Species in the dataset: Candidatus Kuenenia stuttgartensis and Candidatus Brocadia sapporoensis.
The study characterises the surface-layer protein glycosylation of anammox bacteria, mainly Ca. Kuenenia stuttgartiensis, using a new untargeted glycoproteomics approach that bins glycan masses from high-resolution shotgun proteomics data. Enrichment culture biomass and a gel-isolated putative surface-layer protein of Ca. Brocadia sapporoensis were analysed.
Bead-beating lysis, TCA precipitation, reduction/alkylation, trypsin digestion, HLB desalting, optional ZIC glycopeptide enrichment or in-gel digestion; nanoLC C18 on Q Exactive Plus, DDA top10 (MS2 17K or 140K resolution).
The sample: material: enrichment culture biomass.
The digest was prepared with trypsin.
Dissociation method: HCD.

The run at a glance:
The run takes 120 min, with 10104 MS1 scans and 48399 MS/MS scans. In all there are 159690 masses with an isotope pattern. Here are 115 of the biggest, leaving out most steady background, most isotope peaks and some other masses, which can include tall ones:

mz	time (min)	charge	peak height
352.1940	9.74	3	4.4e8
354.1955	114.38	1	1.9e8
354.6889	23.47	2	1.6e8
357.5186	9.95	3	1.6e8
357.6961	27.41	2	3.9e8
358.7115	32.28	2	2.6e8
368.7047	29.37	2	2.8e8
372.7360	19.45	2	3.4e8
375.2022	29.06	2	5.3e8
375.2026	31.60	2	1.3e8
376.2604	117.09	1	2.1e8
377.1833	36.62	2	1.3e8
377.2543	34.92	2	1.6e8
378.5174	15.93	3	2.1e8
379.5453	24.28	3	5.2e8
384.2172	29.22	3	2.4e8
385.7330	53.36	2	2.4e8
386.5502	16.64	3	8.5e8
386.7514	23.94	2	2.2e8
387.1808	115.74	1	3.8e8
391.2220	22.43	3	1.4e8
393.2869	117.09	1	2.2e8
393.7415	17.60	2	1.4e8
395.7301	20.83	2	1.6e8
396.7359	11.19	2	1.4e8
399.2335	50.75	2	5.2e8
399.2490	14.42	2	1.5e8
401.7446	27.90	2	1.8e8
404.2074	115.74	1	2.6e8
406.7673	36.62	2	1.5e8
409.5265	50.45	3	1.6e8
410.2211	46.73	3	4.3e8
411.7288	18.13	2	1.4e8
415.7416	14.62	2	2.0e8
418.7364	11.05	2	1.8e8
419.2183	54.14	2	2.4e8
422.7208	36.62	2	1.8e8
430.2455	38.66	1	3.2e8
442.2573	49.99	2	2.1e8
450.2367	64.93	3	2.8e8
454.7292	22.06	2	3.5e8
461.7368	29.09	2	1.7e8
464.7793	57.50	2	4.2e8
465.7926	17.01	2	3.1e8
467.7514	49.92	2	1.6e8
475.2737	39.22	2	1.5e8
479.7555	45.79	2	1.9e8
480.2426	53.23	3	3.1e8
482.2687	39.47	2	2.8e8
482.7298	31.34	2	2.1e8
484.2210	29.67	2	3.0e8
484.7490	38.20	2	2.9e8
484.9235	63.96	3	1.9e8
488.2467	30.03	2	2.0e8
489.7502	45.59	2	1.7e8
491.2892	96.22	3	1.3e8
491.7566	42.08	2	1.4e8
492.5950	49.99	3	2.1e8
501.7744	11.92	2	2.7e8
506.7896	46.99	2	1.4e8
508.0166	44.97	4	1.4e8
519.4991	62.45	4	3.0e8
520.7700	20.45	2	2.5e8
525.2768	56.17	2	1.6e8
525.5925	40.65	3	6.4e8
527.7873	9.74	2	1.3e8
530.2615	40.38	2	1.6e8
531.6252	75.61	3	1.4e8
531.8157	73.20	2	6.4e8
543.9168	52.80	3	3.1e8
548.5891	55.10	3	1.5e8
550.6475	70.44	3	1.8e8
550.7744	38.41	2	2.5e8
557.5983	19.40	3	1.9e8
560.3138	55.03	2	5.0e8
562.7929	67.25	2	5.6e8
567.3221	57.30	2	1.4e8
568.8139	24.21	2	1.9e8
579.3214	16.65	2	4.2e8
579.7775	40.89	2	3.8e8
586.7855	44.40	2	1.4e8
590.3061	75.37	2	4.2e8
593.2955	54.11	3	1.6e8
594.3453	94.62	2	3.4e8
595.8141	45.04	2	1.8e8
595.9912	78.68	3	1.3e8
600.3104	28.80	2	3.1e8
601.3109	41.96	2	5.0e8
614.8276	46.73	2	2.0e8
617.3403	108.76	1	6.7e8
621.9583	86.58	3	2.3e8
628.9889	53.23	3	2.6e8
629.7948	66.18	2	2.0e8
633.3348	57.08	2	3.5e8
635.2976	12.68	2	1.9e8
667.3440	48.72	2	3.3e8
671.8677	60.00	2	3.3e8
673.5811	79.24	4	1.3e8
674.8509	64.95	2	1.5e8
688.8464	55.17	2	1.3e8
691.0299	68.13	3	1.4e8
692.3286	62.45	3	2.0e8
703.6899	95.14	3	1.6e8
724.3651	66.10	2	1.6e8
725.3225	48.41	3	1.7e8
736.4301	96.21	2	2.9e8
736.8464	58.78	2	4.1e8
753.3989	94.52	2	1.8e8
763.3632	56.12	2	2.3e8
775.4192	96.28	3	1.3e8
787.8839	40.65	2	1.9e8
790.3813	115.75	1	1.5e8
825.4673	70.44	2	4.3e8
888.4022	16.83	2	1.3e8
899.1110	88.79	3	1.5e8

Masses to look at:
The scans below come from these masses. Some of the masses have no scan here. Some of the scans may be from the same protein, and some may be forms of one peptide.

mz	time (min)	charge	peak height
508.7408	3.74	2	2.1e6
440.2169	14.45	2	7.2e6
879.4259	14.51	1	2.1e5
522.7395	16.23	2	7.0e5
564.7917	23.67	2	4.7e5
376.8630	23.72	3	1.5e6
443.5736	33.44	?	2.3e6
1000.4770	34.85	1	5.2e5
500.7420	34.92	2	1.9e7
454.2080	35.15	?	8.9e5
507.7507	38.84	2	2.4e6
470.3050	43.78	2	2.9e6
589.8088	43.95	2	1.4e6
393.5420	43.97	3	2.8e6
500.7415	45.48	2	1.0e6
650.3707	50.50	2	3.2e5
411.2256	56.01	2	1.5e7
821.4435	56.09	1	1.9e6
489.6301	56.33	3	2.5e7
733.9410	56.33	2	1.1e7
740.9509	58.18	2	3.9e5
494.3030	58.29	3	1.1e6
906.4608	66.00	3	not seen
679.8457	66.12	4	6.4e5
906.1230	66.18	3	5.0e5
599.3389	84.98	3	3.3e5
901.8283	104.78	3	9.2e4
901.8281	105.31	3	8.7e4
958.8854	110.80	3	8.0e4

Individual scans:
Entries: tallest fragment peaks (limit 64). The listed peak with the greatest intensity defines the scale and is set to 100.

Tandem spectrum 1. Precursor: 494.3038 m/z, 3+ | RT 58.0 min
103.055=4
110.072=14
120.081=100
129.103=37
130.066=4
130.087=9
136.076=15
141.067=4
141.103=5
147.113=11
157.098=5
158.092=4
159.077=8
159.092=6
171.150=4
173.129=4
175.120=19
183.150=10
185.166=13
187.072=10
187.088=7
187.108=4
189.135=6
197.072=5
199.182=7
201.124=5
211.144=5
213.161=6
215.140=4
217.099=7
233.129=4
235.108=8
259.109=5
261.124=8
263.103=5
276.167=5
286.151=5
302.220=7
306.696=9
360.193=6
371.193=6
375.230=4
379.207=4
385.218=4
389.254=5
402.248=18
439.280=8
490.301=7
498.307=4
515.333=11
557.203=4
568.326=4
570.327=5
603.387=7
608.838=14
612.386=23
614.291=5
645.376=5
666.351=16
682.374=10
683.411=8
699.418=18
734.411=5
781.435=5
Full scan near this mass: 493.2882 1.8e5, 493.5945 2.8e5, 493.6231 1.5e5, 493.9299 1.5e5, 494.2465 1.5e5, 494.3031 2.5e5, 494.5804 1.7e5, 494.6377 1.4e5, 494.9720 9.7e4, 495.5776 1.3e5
Identified fragments: 612.386 (y5); 699.418 (y6); 402.248 (y3); 515.333 (y4); 306.696 (y5²⁺); 683.411 (b6); 189.135 (y1); 570.327 (b5); 286.151 (y2-NH3); 385.218 (y3-NH3); 498.307 (y4-NH3)
Proposed sequence: AKIEQLVSPIVNR[Methyl]
Match probability: 70%
From: Chaperone protein DnaK (hsp70, Q1Q6N6, Kuenenia stuttgartiensis), if the peptide is right

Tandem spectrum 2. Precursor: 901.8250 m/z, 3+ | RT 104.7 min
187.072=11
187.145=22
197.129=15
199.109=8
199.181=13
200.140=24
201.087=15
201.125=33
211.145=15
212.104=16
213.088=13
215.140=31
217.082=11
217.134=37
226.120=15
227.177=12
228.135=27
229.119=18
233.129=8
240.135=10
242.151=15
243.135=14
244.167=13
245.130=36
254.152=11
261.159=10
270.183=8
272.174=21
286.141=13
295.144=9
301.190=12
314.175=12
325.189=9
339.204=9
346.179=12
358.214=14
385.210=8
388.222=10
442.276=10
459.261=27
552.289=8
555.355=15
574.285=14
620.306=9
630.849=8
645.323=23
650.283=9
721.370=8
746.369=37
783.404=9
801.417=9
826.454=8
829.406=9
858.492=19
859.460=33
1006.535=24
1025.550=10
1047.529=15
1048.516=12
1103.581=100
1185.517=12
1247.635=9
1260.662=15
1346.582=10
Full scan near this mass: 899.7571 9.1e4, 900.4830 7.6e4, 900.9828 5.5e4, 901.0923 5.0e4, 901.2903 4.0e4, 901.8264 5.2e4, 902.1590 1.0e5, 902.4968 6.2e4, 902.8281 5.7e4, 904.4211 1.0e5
Identified fragments: 1103.581 (y11); 746.369 (y8); 859.460 (y9); 459.261 (y5); 200.140 (b2); 1006.535 (y10); 645.323 (y7); 1260.662 (b12); 555.355 (b5); 574.285 (y6); 358.214 (internal LPF); 244.167 (y2); 301.190 (y3); 388.222 (y4); 442.276 (b4); 325.189 (internal NLP); 552.289 (y11²⁺); 630.849 (b12²⁺)
Proposed sequence: AKIELSTTLSTDINLPFLTADASGPK
Match probability: 99%
From: Chaperone protein DnaK (hsp70, Q1Q6N6, Kuenenia stuttgartiensis)

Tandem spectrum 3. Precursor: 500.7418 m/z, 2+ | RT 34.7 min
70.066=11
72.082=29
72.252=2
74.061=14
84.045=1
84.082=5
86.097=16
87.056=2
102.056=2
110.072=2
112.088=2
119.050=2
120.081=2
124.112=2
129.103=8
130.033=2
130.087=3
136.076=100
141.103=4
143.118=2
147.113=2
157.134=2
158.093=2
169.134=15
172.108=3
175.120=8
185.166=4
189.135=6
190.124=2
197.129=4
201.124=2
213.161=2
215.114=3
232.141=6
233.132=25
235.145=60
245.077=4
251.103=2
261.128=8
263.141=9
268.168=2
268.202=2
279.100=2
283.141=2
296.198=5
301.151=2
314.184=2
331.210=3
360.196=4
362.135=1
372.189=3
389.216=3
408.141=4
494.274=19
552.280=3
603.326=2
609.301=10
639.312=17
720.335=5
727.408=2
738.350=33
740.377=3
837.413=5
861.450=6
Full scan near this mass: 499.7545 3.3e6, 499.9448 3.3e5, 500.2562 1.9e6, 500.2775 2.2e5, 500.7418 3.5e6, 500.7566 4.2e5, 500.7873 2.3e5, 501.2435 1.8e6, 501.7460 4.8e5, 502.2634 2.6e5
Identified fragments: 136.076 (imm(Y)); 235.145 (a2); 738.350 (y6); 72.082 (imm(V)); 494.274 (y4); 609.301 (y5); 263.141 (b2); 175.120 (y1); 232.141 (y2); 720.335 (y6-H2O); 837.413 (y7); 408.141 (internal EDY); 245.077 (internal ED); 331.210 (y3); 215.114 (y2-NH3); 158.093 (y1-NH3); 314.184 (y3-NH3); 251.103 (internal DY-CO); 112.088 (imm(R-NH3)); 279.100 (internal DY); 102.056 (imm(E)); 84.045 (imm(E-H2O))
Proposed sequence: YVEDYVGR
Match probability: 99%
From: Chaperone protein DnaK (hsp70, Q1Q6N6, Kuenenia stuttgartiensis)

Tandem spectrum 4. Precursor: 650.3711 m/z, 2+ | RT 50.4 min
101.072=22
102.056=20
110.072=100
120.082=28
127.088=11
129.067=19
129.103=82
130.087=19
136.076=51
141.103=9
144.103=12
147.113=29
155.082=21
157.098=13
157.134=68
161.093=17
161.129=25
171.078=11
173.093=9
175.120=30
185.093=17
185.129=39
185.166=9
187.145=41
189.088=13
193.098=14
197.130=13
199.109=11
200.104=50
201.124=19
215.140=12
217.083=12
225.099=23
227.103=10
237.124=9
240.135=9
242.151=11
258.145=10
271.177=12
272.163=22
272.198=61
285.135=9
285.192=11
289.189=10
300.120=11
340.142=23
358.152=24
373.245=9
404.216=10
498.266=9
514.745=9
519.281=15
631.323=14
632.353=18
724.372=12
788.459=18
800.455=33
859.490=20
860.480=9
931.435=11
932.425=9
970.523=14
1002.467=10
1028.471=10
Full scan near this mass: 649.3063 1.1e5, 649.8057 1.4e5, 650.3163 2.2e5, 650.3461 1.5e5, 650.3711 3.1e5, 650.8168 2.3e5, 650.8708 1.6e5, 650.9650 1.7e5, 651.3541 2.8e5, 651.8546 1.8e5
Identified fragments: 129.103 (y1-H2O); 200.104 (b3); 147.113 (y1); 101.072 (a2); 102.056 (imm(E)); 859.490 (y9); 130.087 (y1-NH3); 129.067 (b2); 788.459 (y8); 519.281 (y5); 970.523 (y10-NH3)
Proposed sequence: GAAIQAGVLSGEVK
Match probability: 99%
From: Chaperone protein DnaK (hsp70, Q1Q6N6, Kuenenia stuttgartiensis)

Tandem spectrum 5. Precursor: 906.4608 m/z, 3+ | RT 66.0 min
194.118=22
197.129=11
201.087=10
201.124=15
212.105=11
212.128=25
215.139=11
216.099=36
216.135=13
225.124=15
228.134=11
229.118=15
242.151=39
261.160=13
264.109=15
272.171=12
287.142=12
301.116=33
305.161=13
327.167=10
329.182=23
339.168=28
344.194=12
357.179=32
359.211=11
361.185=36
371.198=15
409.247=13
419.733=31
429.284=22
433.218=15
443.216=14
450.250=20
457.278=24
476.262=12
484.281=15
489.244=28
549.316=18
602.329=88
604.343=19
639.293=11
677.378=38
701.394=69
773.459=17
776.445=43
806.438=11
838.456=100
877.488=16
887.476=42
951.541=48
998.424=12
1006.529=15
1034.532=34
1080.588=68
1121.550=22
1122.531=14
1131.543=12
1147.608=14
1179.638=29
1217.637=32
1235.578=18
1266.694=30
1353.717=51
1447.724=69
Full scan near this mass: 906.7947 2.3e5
Identified fragments: 838.456 (y7); 602.329 (y5); 701.394 (y6); 1080.588 (y9); 1353.717 (y12); 951.541 (y8); 242.151 (internal QI); 216.099 (internal SQ); 361.185 (y3); 419.733 (y7²⁺); 1266.694 (y11); 1179.638 (y10); 489.244 (y4); 457.278 (b4); 329.182 (internal SQI); 1121.550 (b10); 429.284 (a4); 604.343 (b5); 1235.578 (b11); 877.488 (b8); 229.118 (internal VE); 1006.529 (b9); 201.124 (internal VE-CO); 216.135 (b2); 261.160 (internal IF); 344.194 (b3); 806.438 (b7); 201.087 (internal AE); 327.167 (b3-NH3)
Proposed sequence: KSQIFTTAEDNQSSVEIHVLQGER as its M+1 isotope
Match probability: 98%
From: Chaperone protein DnaK (hsp70, Q1Q6N6, Kuenenia stuttgartiensis)

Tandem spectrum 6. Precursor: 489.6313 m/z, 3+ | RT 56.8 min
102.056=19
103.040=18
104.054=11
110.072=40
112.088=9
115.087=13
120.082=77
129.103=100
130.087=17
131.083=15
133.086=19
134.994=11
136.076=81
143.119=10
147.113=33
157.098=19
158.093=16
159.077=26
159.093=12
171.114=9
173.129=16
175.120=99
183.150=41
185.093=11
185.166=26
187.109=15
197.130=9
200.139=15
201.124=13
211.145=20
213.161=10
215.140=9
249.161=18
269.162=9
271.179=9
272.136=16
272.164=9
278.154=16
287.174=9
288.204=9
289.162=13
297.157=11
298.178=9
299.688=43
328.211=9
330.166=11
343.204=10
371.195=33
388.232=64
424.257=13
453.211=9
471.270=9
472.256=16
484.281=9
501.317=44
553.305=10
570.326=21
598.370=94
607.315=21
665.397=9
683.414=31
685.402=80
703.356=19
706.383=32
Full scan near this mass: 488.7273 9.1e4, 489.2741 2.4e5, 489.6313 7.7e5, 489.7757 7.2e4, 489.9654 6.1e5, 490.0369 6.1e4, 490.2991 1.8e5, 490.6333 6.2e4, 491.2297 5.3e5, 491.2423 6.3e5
Identified fragments: 175.120 (y1); 598.370 (y5); 685.402 (y6); 388.232 (y3); 501.317 (y4); 299.688 (y5²⁺); 371.195 (internal IEQ); 683.414 (b6); 570.326 (b5); 102.056 (imm(E)); 158.093 (y1-NH3); 272.136 (y2-NH3); 200.139 (b2); 424.257 (b4-H2O); 289.162 (y2); 343.204 (y6²⁺); 553.305 (b5-NH3); 484.281 (internal IEQL); 298.178 (internal SPI); 112.088 (imm(R-NH3)); 665.397 (b6-H2O)
Proposed sequence: AKIEQLVSPIVNR
Match probability: 99%
From: Chaperone protein DnaK (hsp70, Q1Q6N6, Kuenenia stuttgartiensis)

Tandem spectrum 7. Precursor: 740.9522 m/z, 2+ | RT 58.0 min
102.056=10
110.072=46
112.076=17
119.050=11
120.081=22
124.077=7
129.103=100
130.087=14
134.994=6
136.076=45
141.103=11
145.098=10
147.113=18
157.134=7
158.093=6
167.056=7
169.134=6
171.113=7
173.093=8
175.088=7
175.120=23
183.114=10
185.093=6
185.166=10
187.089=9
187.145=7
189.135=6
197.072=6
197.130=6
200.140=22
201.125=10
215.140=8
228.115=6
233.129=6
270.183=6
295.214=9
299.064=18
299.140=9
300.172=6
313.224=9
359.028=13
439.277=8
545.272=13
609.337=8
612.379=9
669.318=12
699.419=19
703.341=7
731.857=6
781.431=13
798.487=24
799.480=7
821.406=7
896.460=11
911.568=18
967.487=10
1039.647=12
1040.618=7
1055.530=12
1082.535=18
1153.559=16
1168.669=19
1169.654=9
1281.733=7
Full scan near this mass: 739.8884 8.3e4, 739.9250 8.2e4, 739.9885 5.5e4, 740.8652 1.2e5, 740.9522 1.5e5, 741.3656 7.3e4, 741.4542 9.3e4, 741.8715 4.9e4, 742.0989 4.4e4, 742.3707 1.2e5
Against scan 6, this peptide measures about 14.02 Da heavier. The peaks in common include scan 6's b2. Moved by the same mass: scan 6's y1 to 189.135, y5 to 612.379, y6 to 699.419.
Identified fragments: 798.487 (y7); 200.140 (b2); 1168.669 (y10); 699.419 (y6); 911.568 (y8); 102.056 (imm(E)); 183.114 (b2-NH3); 313.224 (b3); 612.379 (y5); 295.214 (b3-H2O); 1281.733 (y11); 189.135 (y1)
Proposed sequence: AKIEQLVSPIVNR[Methyl]
Match probability: 55%
From: Chaperone protein DnaK (hsp70, Q1Q6N6, Kuenenia stuttgartiensis), if the peptide is right

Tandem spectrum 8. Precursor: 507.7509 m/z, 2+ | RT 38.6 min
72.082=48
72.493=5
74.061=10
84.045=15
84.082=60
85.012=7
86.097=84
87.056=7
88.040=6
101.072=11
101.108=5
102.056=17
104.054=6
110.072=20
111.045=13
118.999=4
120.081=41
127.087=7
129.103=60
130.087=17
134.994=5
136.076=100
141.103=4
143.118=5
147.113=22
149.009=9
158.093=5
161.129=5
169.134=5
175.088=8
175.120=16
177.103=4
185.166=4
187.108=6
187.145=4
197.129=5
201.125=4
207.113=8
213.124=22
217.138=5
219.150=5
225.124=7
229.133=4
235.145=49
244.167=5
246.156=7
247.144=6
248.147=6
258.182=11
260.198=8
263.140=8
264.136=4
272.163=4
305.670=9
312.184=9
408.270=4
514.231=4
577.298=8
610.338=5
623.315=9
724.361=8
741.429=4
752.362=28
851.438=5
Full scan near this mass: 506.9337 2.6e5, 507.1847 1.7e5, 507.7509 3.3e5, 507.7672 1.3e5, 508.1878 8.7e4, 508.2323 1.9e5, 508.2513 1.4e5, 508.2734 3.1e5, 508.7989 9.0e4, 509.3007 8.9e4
Identified fragments: -
Proposed sequence: no confident match

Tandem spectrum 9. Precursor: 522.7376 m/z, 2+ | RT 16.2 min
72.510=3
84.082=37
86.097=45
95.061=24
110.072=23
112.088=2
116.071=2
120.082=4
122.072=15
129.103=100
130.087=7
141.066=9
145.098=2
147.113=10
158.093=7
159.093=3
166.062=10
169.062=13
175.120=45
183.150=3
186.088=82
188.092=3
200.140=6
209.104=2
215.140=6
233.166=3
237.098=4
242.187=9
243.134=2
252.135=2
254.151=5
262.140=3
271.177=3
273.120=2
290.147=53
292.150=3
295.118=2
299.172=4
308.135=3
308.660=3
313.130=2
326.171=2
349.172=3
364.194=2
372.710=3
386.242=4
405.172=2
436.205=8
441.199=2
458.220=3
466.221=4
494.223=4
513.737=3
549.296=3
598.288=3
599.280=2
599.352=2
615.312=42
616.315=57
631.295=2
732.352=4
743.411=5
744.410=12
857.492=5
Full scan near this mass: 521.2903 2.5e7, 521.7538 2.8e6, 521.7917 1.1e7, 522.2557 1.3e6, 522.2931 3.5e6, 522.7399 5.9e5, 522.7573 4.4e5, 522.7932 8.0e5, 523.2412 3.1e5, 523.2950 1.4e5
Identified fragments: -
Proposed sequence: no reliable match

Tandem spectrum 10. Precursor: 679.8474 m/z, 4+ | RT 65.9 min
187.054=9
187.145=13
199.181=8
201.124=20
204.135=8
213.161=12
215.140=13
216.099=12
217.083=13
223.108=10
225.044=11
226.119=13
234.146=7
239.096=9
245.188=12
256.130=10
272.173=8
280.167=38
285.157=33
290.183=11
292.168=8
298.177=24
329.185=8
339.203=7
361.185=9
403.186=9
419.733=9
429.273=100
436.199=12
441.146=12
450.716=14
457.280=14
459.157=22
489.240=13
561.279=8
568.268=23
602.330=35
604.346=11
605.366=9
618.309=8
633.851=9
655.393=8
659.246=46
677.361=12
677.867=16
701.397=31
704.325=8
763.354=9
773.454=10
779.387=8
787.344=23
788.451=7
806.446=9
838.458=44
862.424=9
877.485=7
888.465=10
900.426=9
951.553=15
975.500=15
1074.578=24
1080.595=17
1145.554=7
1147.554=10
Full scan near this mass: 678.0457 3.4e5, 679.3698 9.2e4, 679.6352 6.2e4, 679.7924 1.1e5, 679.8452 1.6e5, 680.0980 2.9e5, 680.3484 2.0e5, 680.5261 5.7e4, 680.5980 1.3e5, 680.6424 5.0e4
Identified fragments: 838.458 (y7); 602.330 (y5); 701.397 (y6); 1080.595 (y9); 677.867 (y12²⁺ M+1); 951.553 (y8); 457.280 (b4); 489.240 (y4); 677.361 (y12²⁺); 604.346 (b5); 806.446 (b7); 403.186 (internal TTAE); 419.733 (y7²⁺); 361.185 (y3); 633.851 (y11²⁺); 561.279 (b10²⁺); 329.185 (internal SQI); 618.309 (b11²⁺); 877.485 (b8)
Proposed sequence: KSQIFTTAEDNQSSVEIHVLQGER
Match probability: 99%
From: Chaperone protein DnaK (hsp70, Q1Q6N6, Kuenenia stuttgartiensis)

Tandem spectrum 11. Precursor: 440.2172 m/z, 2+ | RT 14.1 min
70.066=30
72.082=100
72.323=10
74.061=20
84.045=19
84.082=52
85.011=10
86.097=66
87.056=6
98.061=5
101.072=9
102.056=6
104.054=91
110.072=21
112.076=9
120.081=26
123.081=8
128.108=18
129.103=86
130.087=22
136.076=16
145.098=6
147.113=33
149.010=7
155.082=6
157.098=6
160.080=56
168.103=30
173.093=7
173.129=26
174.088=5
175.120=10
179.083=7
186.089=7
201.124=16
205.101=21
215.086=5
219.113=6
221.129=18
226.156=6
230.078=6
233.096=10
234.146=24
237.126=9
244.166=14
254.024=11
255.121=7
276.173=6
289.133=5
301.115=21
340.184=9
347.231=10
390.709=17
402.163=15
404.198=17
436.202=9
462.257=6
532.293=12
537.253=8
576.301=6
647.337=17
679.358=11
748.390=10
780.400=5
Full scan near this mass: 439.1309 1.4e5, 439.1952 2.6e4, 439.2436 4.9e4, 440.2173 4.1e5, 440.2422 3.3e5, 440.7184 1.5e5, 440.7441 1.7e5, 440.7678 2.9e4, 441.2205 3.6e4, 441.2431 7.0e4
Identified fragments: 104.054 (imm(M)); 129.103 (y1-H2O); 86.097 (imm(L/I)); 84.082 (imm(K-NH3)); 147.113 (y1); 234.146 (y2); 130.087 (y1-NH3); 205.101 (a2); 301.115 (internal AND); 74.061 (imm(T)); 647.337 (y6); 402.163 (internal TAND); 748.390 (y7); 347.231 (y3); 233.096 (b2); 576.301 (y5); 87.056 (imm(N)); 462.257 (y4); 215.086 (b2-H2O)
Proposed sequence: MTANDISK
Match probability: 99%
From: Chaperone protein DnaK (hsp70, Q1Q6N6, Kuenenia stuttgartiensis)

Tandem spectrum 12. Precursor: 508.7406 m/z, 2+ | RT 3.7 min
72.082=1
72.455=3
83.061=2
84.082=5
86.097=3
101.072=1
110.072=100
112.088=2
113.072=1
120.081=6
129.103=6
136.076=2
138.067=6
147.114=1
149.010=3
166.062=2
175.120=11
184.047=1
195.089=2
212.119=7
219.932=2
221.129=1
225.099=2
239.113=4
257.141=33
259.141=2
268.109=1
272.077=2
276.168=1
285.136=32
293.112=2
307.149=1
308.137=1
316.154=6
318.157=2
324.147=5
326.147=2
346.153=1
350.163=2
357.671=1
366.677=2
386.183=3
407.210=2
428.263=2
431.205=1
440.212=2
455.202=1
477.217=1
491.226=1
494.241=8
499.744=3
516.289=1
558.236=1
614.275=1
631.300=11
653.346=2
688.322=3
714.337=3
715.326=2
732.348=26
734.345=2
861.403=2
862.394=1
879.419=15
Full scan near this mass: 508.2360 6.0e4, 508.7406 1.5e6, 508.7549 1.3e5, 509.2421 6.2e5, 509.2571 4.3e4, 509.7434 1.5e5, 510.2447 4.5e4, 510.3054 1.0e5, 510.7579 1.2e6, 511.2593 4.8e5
Identified fragments: 110.072 (imm(H)); 257.141 (a2); 285.136 (b2); 732.348 (y6); 879.419 (y7); 175.120 (y1); 631.300 (y5); 494.241 (y4); 120.081 (imm(F)); 316.154 (y5²⁺); 239.113 (y4-NH3²⁺); 714.337 (y6-H2O); 386.183 (b3); 715.326 (y6-NH3); 259.141 (y2-NH3); 861.403 (y7-H2O); 225.099 (internal HS); 366.677 (y6²⁺); 112.088 (imm(R-NH3)); 326.147 (internal THS); 407.210 (y3); 440.212 (y7²⁺); 862.394 (y7-NH3); 307.149 (y5-H2O²⁺); 431.205 (y7-H2O²⁺); 308.137 (internal THS-H2O); 357.671 (y6-H2O²⁺); 276.168 (y2); 477.217 (y4-NH3); 614.275 (y5-NH3)
Proposed sequence: HFTHSMTR
Match probability: 99%
From: Chaperone protein DnaK (hsp70, Q1Q6N6, Kuenenia stuttgartiensis)

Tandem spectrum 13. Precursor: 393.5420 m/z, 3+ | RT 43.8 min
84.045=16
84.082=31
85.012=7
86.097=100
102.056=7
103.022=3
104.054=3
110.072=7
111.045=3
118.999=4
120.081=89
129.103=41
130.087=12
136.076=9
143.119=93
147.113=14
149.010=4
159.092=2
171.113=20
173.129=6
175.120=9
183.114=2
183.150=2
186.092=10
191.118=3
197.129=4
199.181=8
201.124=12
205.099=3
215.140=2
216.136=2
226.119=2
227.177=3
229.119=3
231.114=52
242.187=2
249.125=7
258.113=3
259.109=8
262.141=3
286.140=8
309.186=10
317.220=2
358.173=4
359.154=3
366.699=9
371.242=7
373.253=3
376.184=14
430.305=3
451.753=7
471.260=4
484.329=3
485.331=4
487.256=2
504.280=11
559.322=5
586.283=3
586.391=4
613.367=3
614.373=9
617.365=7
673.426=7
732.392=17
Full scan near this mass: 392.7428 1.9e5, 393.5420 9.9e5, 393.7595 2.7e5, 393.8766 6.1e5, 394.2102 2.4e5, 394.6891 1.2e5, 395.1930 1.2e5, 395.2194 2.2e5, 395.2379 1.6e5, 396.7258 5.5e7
Identified fragments: 86.097 (imm(L/I)); 143.119 (internal GI-CO); 120.081 (imm(F)); 129.103 (y1-H2O); 84.082 (imm(K-NH3)); 171.113 (internal GI); 732.392 (y6); 84.045 (imm(E-H2O)); 147.113 (y1); 376.184 (y3); 201.124 (internal ID-CO); 130.087 (y1-NH3); 504.280 (y4); 309.186 (y5²⁺); 366.699 (y6²⁺); 286.140 (internal GID); 259.109 (b2-H2O); 102.056 (a1); 451.753 (y8²⁺); 617.365 (y5); 249.125 (a2); 358.173 (y3-H2O); 471.260 (internal DLKN); 359.154 (y3-NH3); 229.119 (internal ID); 262.141 (y2); 205.099 (internal FG); 242.187 (internal LK); 487.256 (y4-NH3)
Proposed sequence: EFGIDLKNDK
Match probability: 99%
From: Chaperone protein DnaK (hsp70, Q1Q6N6, Kuenenia stuttgartiensis)

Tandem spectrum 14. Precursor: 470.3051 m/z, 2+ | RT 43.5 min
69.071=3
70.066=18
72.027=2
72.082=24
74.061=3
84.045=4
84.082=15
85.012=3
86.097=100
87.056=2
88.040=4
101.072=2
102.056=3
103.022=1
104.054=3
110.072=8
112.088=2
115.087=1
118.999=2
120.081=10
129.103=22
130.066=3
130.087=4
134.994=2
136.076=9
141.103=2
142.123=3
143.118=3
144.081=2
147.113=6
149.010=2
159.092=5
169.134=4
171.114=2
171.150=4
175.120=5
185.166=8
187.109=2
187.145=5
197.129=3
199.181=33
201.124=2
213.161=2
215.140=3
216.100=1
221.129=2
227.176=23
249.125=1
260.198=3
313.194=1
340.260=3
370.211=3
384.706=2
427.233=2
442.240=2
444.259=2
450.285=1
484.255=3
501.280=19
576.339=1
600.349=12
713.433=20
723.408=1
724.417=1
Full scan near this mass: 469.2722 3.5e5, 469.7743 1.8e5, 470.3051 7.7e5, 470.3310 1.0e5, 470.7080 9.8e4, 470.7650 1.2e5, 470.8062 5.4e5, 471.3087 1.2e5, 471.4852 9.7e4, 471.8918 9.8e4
Identified fragments: 86.097 (imm(L/I)); 199.181 (a2); 72.082 (imm(V)); 227.176 (b2); 713.433 (y7); 501.280 (y5); 70.066 (imm(P)); 600.349 (y6); 185.166 (internal LV-CO); 74.061 (imm(T)); 370.211 (y3-NH3); 484.255 (y5-NH3); 340.260 (b3); 213.161 (internal LV); 444.259 (y4); 427.233 (y4-NH3)
Proposed sequence: IILVGGPTR[Methyl]
Match probability: 30%
From: Chaperone protein DnaK (hsp70, Q1Q6N6, Kuenenia stuttgartiensis), if the peptide is right

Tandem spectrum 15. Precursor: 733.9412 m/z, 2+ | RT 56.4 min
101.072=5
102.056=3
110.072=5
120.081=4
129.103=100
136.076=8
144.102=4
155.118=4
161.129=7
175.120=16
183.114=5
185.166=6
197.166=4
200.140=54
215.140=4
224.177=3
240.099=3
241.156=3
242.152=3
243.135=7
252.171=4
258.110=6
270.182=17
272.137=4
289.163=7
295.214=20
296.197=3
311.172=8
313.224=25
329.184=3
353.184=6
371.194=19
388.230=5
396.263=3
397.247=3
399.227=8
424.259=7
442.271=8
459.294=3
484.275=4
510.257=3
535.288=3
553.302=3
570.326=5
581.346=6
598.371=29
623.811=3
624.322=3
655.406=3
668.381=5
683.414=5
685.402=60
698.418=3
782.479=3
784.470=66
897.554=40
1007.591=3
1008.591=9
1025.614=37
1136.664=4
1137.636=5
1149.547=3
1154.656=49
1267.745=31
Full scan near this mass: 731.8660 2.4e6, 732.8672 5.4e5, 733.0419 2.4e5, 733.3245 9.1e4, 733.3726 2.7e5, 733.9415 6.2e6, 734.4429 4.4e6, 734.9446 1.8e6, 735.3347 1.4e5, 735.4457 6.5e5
The same neutral mass as scan 6, in a different charge state and at about the same time. Shared peaks include scan 6's b2, b5, b6, y1, y2, y3, y5 and y6.
Identified fragments: 784.470 (y7); 685.402 (y6); 200.140 (b2); 1154.656 (y10); 897.554 (y8); 1025.614 (y9); 1267.745 (y11); 598.371 (y5); 313.224 (b3); 295.214 (b3-H2O); 371.194 (internal IEQ); 175.120 (y1); 1008.591 (y9-NH3); 442.271 (b4); 289.163 (y2); 243.135 (internal IE); 424.259 (b4-H2O); 258.110 (internal EQ); 581.346 (y5-NH3); 353.184 (internal IEQ-H2O); 570.326 (b5); 1137.636 (y10-NH3); 683.414 (b6); 668.381 (y6-NH3); 101.072 (imm(Q)); 183.114 (b2-NH3); 388.230 (y3); 215.140 (internal IE-CO); 484.275 (internal IEQL); 272.137 (y2-NH3); 397.247 (internal LVSP); 242.152 (internal QL); 102.056 (imm(E)); 240.099 (internal EQ-H2O); 296.197 (b3-NH3); 553.302 (b5-NH3); 698.418 (y12²⁺); 782.479 (b7)
Proposed sequence: AKIEQLVSPIVNR
Match probability: 99%
From: Chaperone protein DnaK (hsp70, Q1Q6N6, Kuenenia stuttgartiensis)

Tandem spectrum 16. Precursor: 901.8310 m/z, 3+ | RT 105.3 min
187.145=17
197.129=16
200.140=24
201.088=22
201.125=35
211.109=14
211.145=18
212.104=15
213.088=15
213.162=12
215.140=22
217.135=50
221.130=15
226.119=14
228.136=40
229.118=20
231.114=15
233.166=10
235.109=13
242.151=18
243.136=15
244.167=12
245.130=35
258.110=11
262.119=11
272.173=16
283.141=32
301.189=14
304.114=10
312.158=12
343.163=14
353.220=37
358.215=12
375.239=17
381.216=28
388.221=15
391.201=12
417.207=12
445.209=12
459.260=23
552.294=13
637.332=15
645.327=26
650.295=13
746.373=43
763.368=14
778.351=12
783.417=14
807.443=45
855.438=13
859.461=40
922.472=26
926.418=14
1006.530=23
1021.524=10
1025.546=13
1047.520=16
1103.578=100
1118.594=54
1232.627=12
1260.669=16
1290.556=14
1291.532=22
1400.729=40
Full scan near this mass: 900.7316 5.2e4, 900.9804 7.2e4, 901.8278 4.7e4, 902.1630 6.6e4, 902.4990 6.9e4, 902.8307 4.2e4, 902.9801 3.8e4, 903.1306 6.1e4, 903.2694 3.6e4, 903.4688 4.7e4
Same precursor as scan 2. The peaks in common include that scan's y4, y5, y7, y8, y9, y10, y11 and y11²⁺.
Identified fragments: 1103.578 (y11); 746.373 (y8); 859.461 (y9); 645.327 (y7); 200.140 (b2); 1006.530 (y10); 459.260 (y5); 1260.669 (b12); 221.130 (y5-H2O²⁺); 388.221 (y4); 301.189 (y3); 343.163 (internal DIN); 552.294 (y11²⁺); 358.215 (internal LPF); 244.167 (y2); 258.110 (internal ADA); 304.114 (internal STD)
Proposed sequence: AKIELSTTLSTDINLPFLTADASGPK
Match probability: 90%
From: Chaperone protein DnaK (hsp70, Q1Q6N6, Kuenenia stuttgartiensis)

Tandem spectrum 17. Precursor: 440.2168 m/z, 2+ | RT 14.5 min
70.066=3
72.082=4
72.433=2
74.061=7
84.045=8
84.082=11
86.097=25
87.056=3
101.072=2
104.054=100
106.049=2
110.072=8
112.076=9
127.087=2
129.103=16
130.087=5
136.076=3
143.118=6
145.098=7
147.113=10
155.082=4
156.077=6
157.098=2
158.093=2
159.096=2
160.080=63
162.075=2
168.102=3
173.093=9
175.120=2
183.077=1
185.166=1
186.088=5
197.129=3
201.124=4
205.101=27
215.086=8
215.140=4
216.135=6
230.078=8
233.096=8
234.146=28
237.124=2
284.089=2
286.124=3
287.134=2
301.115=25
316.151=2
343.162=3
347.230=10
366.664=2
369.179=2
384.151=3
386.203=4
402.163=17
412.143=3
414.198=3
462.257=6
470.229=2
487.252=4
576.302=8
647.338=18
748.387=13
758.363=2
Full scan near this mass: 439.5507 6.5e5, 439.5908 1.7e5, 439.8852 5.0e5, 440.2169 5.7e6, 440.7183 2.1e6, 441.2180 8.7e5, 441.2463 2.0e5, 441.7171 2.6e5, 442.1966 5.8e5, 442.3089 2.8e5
Same precursor as scan 11 and at about the same time. Recurring here: that scan's b2, y1, y2, y3, y4, y5, y6 and y7.
Identified fragments: 104.054 (imm(M)); 234.146 (y2); 205.101 (a2); 86.097 (imm(L/I)); 301.115 (internal AND); 647.338 (y6); 402.163 (internal TAND); 129.103 (y1-H2O); 748.387 (y7); 84.082 (imm(K-NH3)); 347.230 (y3); 147.113 (y1); 173.093 (internal TA); 576.302 (y5); 233.096 (b2); 230.078 (internal ND); 215.086 (b2-H2O); 145.098 (internal TA-CO); 74.061 (imm(T)); 216.135 (y2-H2O); 462.257 (y4); 186.088 (internal AN); 130.087 (y1-NH3); 155.082 (internal TA-H2O); 201.124 (internal IS); 87.056 (imm(N)); 343.162 (internal NDI); 414.198 (internal ANDI); 286.124 (b3-H2O); 316.151 (internal DIS); 287.134 (internal TAN); 158.093 (internal AN-CO)
Proposed sequence: MTANDISK
Match probability: 99%
From: Chaperone protein DnaK (hsp70, Q1Q6N6, Kuenenia stuttgartiensis)

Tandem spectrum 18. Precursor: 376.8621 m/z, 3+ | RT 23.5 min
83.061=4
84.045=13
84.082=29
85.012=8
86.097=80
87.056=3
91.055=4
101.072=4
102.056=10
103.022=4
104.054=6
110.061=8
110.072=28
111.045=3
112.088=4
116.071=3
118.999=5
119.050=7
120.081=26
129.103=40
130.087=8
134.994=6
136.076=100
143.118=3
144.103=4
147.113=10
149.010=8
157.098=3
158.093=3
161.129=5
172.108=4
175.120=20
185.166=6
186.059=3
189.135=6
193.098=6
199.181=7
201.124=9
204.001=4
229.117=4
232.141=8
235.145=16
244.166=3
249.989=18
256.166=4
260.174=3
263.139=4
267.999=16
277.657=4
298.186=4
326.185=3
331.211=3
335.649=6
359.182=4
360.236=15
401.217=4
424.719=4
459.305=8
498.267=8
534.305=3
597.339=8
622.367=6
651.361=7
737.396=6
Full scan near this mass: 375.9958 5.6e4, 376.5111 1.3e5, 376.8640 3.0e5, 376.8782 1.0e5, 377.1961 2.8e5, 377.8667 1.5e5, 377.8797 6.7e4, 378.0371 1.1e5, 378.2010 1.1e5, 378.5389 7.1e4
Relative to scan 3, this peptide measures about 128.10 Da heavier. Recurring here: that scan's b2. Moved by the same mass: scan 3's y2 to 360.236 (y3 here), y3 to 459.305 (y4 here), y4 to 622.367 (y5 here), y5 to 737.396 (y6 here).
Identified fragments: 136.076 (imm(Y)); 129.103 (y1-H2O); 84.082 (imm(K-NH3)); 235.145 (a2); 360.236 (y3); 84.045 (imm(E-H2O)); 147.113 (y1); 102.056 (imm(E)); 459.305 (y4); 130.087 (y1-NH3); 622.367 (y5); 737.396 (y6); 424.719 (y7-H2O²⁺); 112.088 (imm(R-NH3)); 172.108 (y3-NH3²⁺); 263.139 (b2)
Proposed sequence: YVEDYVGRK
Match probability: 99%
From: Chaperone protein DnaK (hsp70, Q1Q6N6, Kuenenia stuttgartiensis)

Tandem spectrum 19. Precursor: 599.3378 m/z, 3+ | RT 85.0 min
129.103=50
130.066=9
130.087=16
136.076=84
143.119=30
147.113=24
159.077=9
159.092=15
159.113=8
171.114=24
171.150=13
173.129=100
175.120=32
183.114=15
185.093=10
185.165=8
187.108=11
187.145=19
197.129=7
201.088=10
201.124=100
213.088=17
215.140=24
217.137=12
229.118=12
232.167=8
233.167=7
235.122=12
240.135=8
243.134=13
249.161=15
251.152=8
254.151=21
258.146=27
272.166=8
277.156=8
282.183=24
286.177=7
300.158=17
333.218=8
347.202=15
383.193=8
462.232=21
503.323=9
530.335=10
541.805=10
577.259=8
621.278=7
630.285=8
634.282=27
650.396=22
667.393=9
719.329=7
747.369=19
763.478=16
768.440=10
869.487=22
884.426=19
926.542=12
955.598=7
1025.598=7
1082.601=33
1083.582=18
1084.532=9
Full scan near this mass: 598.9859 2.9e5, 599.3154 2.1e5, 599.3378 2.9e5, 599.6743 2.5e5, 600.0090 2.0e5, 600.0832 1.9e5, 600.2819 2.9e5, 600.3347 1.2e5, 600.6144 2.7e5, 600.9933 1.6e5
Identified fragments: 173.129 (a2); 201.124 (b2); 1082.601 (y10); 175.120 (y1); 258.146 (b3); 869.487 (y7); 300.158 (internal GIE); 183.114 (b2-H2O); 768.440 (y6); 530.335 (y4); 541.805 (y10²⁺); 667.393 (y5); 240.135 (b3-H2O)
Proposed sequence: SLGIETLGGVTTHLIER
Match probability: 99%
From: Chaperone protein DnaK (hsp70, Q1Q6N6, Kuenenia stuttgartiensis)

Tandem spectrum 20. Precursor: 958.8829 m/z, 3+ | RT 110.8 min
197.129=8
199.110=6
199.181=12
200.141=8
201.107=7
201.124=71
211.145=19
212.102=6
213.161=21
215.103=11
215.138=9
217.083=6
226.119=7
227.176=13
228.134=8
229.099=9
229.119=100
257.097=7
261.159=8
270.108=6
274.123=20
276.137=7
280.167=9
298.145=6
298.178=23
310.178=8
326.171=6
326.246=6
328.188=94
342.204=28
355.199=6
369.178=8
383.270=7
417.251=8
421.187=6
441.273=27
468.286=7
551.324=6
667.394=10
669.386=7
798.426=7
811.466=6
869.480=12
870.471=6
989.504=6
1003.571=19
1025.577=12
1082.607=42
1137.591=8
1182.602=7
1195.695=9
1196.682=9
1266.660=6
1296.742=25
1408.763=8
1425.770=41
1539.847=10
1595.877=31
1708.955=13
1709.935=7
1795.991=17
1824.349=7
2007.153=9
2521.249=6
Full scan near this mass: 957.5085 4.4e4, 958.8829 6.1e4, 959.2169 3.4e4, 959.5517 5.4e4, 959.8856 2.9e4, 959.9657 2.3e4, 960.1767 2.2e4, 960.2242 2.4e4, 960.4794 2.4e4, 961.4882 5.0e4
Relative to scan 19, the neutral mass is about 1078.64 Da heavier. Shared peaks include scan 19's y5, y7 and y10.
Identified fragments: 229.119 (b2); 328.188 (b3); 201.124 (a2); 1082.607 (y10); 1425.770 (y13); 1595.877 (y15); 342.204 (internal LLD); 441.273 (b4); 1296.742 (y12); 298.178 (internal VTP); 213.161 (internal LV); 1003.571 (y19²⁺); 211.145 (internal PL); 1795.991 (y17); 1708.955 (y16); 227.176 (internal LL); 199.181 (internal LL-CO); 1025.577 (y9); 869.480 (y7); 215.103 (internal DV); 667.394 (y5); 280.167 (internal VTP-H2O); 1195.695 (y11); 215.138 (internal TL); 197.129 (internal TL-H2O); 417.251 (y3); 228.134 (internal LGG); 310.178 (b3-H2O); 1408.763 (y13-NH3); 798.426 (y15²⁺); 468.286 (internal PLSLG); 669.386 (b6); 326.246 (internal LVL); 199.110 (internal TP)
Proposed sequence: DLVLLDVTPLSLGIETLGGVTTHLIER
Match probability: 99%
From: Chaperone protein DnaK (hsp70, Q1Q6N6, Kuenenia stuttgartiensis)

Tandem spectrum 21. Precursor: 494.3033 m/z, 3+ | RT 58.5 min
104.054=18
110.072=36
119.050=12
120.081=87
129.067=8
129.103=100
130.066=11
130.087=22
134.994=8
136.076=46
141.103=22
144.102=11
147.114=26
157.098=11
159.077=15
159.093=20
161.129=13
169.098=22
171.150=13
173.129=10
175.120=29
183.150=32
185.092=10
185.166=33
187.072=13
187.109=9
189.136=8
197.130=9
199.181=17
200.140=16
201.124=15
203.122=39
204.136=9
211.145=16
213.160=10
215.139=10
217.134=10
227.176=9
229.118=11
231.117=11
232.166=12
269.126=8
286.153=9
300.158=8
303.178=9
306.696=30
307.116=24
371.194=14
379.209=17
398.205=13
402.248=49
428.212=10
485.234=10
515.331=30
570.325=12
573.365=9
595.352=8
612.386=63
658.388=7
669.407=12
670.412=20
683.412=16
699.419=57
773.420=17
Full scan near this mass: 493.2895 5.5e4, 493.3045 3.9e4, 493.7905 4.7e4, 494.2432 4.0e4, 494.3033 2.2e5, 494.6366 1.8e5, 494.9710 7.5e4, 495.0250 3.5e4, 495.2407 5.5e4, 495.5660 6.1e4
Relative to scan 6, this peptide measures about 14.02 Da heavier. The peaks in common include scan 6's b2, b5 and b6. Moved by the same mass: scan 6's y1 to 189.136, y2 to 303.178, y3 to 402.248, y4 to 515.331, y5 to 612.386.
Identified fragments: 612.386 (y5); 699.419 (y6); 402.248 (y3); 515.331 (y4); 306.696 (y5²⁺); 683.412 (b6); 200.140 (b2); 371.194 (internal IEQ); 570.325 (b5); 286.153 (y2-NH3); 303.178 (y2); 189.136 (y1); 595.352 (y5-NH3)
Proposed sequence: AKIEQLVSPIVNR[Methyl]
Match probability: 85%
From: Chaperone protein DnaK (hsp70, Q1Q6N6, Kuenenia stuttgartiensis)

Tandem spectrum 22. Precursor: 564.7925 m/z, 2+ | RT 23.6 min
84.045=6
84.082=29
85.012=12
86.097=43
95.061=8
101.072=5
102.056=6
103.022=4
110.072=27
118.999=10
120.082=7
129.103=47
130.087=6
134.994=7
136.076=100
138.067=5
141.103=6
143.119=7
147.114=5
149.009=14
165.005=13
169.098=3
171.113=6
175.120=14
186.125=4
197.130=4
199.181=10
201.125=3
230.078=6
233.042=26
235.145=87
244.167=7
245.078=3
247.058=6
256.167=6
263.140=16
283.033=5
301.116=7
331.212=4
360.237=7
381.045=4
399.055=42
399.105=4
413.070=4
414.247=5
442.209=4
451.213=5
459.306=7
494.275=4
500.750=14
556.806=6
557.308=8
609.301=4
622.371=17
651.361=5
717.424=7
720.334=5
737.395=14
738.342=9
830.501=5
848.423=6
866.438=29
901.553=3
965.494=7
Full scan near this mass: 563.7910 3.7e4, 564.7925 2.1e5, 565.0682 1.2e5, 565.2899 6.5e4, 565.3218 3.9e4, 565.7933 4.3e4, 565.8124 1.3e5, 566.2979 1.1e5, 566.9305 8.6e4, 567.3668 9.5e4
Same neutral mass as scan 18, in a different charge state and at about the same time. Shared peaks include scan 18's b2, y1, y3, y4, y5 and y6.
Identified fragments: 136.076 (imm(Y)); 235.145 (a2); 129.103 (y1-H2O); 84.082 (imm(K-NH3)); 866.438 (y7); 622.371 (y5); 263.140 (b2); 737.395 (y6); 459.306 (y4); 360.237 (y3); 84.045 (imm(E-H2O)); 102.056 (imm(E)); 130.087 (y1-NH3); 848.423 (y7-H2O); 147.114 (y1)
Proposed sequence: YVEDYVGRK
Match probability: 99%
From: Chaperone protein DnaK (hsp70, Q1Q6N6, Kuenenia stuttgartiensis)

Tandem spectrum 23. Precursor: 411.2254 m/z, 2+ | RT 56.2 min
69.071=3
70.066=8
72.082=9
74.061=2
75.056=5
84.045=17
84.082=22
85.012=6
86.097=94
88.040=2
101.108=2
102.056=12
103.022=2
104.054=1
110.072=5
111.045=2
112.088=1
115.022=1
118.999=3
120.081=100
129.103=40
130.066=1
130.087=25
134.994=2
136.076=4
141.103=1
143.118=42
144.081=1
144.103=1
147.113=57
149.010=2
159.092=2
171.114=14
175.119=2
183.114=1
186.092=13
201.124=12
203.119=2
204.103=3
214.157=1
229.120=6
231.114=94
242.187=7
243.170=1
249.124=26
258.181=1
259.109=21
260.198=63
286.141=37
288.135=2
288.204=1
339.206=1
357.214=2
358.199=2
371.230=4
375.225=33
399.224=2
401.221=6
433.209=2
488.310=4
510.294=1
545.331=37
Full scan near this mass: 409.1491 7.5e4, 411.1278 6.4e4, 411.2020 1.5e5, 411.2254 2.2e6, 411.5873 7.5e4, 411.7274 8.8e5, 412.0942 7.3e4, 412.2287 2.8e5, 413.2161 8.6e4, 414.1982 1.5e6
Against scan 13, the neutral mass is about 357.17 Da lighter. Recurring here: scan 13's y1. Moved by the same mass: that scan's y5 to 260.198 (y2 here), y6 to 375.225 (y3 here).
Identified fragments: 120.081 (imm(F)); 86.097 (imm(L/I)); 260.198 (y2); 147.113 (y1); 143.118 (internal GI-CO); 129.103 (y1-H2O); 286.141 (internal GID); 545.331 (y5); 375.225 (y3); 249.124 (a2); 130.087 (y1-NH3); 84.082 (imm(K-NH3)); 259.109 (b2-H2O); 84.045 (imm(E-H2O)); 171.114 (internal GI); 102.056 (a1); 201.124 (internal ID-CO); 242.187 (y2-H2O); 229.120 (internal ID); 488.310 (y4); 101.108 (imm(K)); 399.224 (internal GIDL); 358.199 (y3-NH3); 433.209 (internal FGID); 88.040 (imm(D)); 357.214 (y3-H2O); 243.170 (y2-NH3)
Proposed sequence: EFGIDLK
Match probability: 98%
From: Chaperone protein DnaK (hsp70, Q1Q6N6, Kuenenia stuttgartiensis)

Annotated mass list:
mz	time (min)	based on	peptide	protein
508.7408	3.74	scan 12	HFTHSMTR	hsp70
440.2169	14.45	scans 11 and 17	MTANDISK	hsp70
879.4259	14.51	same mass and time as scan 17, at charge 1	MTANDISK	hsp70
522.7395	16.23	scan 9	unassigned	-
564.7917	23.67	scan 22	YVEDYVGRK	hsp70
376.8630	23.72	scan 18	YVEDYVGRK	hsp70
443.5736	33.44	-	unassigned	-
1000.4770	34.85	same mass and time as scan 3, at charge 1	YVEDYVGR	hsp70
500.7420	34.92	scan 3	YVEDYVGR	hsp70
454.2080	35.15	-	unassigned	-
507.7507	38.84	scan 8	unassigned	-
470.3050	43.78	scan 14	IILVGGPTR[Methyl] (only a guess)	hsp70, if the peptide is right
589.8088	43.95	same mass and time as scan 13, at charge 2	EFGIDLKNDK	hsp70
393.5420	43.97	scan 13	EFGIDLKNDK	hsp70
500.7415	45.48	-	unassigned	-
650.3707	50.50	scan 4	GAAIQAGVLSGEVK	hsp70
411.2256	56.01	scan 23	EFGIDLK	hsp70
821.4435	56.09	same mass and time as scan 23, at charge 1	EFGIDLK	hsp70
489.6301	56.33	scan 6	AKIEQLVSPIVNR	hsp70
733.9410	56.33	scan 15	AKIEQLVSPIVNR	hsp70
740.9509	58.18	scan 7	AKIEQLVSPIVNR[Methyl] (uncertain)	hsp70, if the peptide is right
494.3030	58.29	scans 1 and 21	AKIEQLVSPIVNR[Methyl]	hsp70
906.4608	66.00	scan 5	KSQIFTTAEDNQSSVEIHVLQGER as its M+1 isotope	hsp70
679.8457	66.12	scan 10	KSQIFTTAEDNQSSVEIHVLQGER	hsp70
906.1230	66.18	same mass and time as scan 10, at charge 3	KSQIFTTAEDNQSSVEIHVLQGER	hsp70
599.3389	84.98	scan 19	SLGIETLGGVTTHLIER	hsp70
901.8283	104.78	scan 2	AKIELSTTLSTDINLPFLTADASGPK	hsp70
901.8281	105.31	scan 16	AKIELSTTLSTDINLPFLTADASGPK	hsp70
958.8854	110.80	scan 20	DLVLLDVTPLSLGIETLGGVTTHLIER	hsp70

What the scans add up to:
- Scans 2, 3, 4, 5, 6, 10, 11, 12, 13, 15, 16, 17, 18, 19, 20, 21, 22 and 23: 12 peptides of Chaperone protein DnaK (hsp70, Q1Q6N6, Kuenenia stuttgartiensis). These scans cover residues 223-232, 245-291, 305-312, 328-336, 350-390 and 398-421 of its 622 residues. Scans 1, 7 and 14 may belong here too.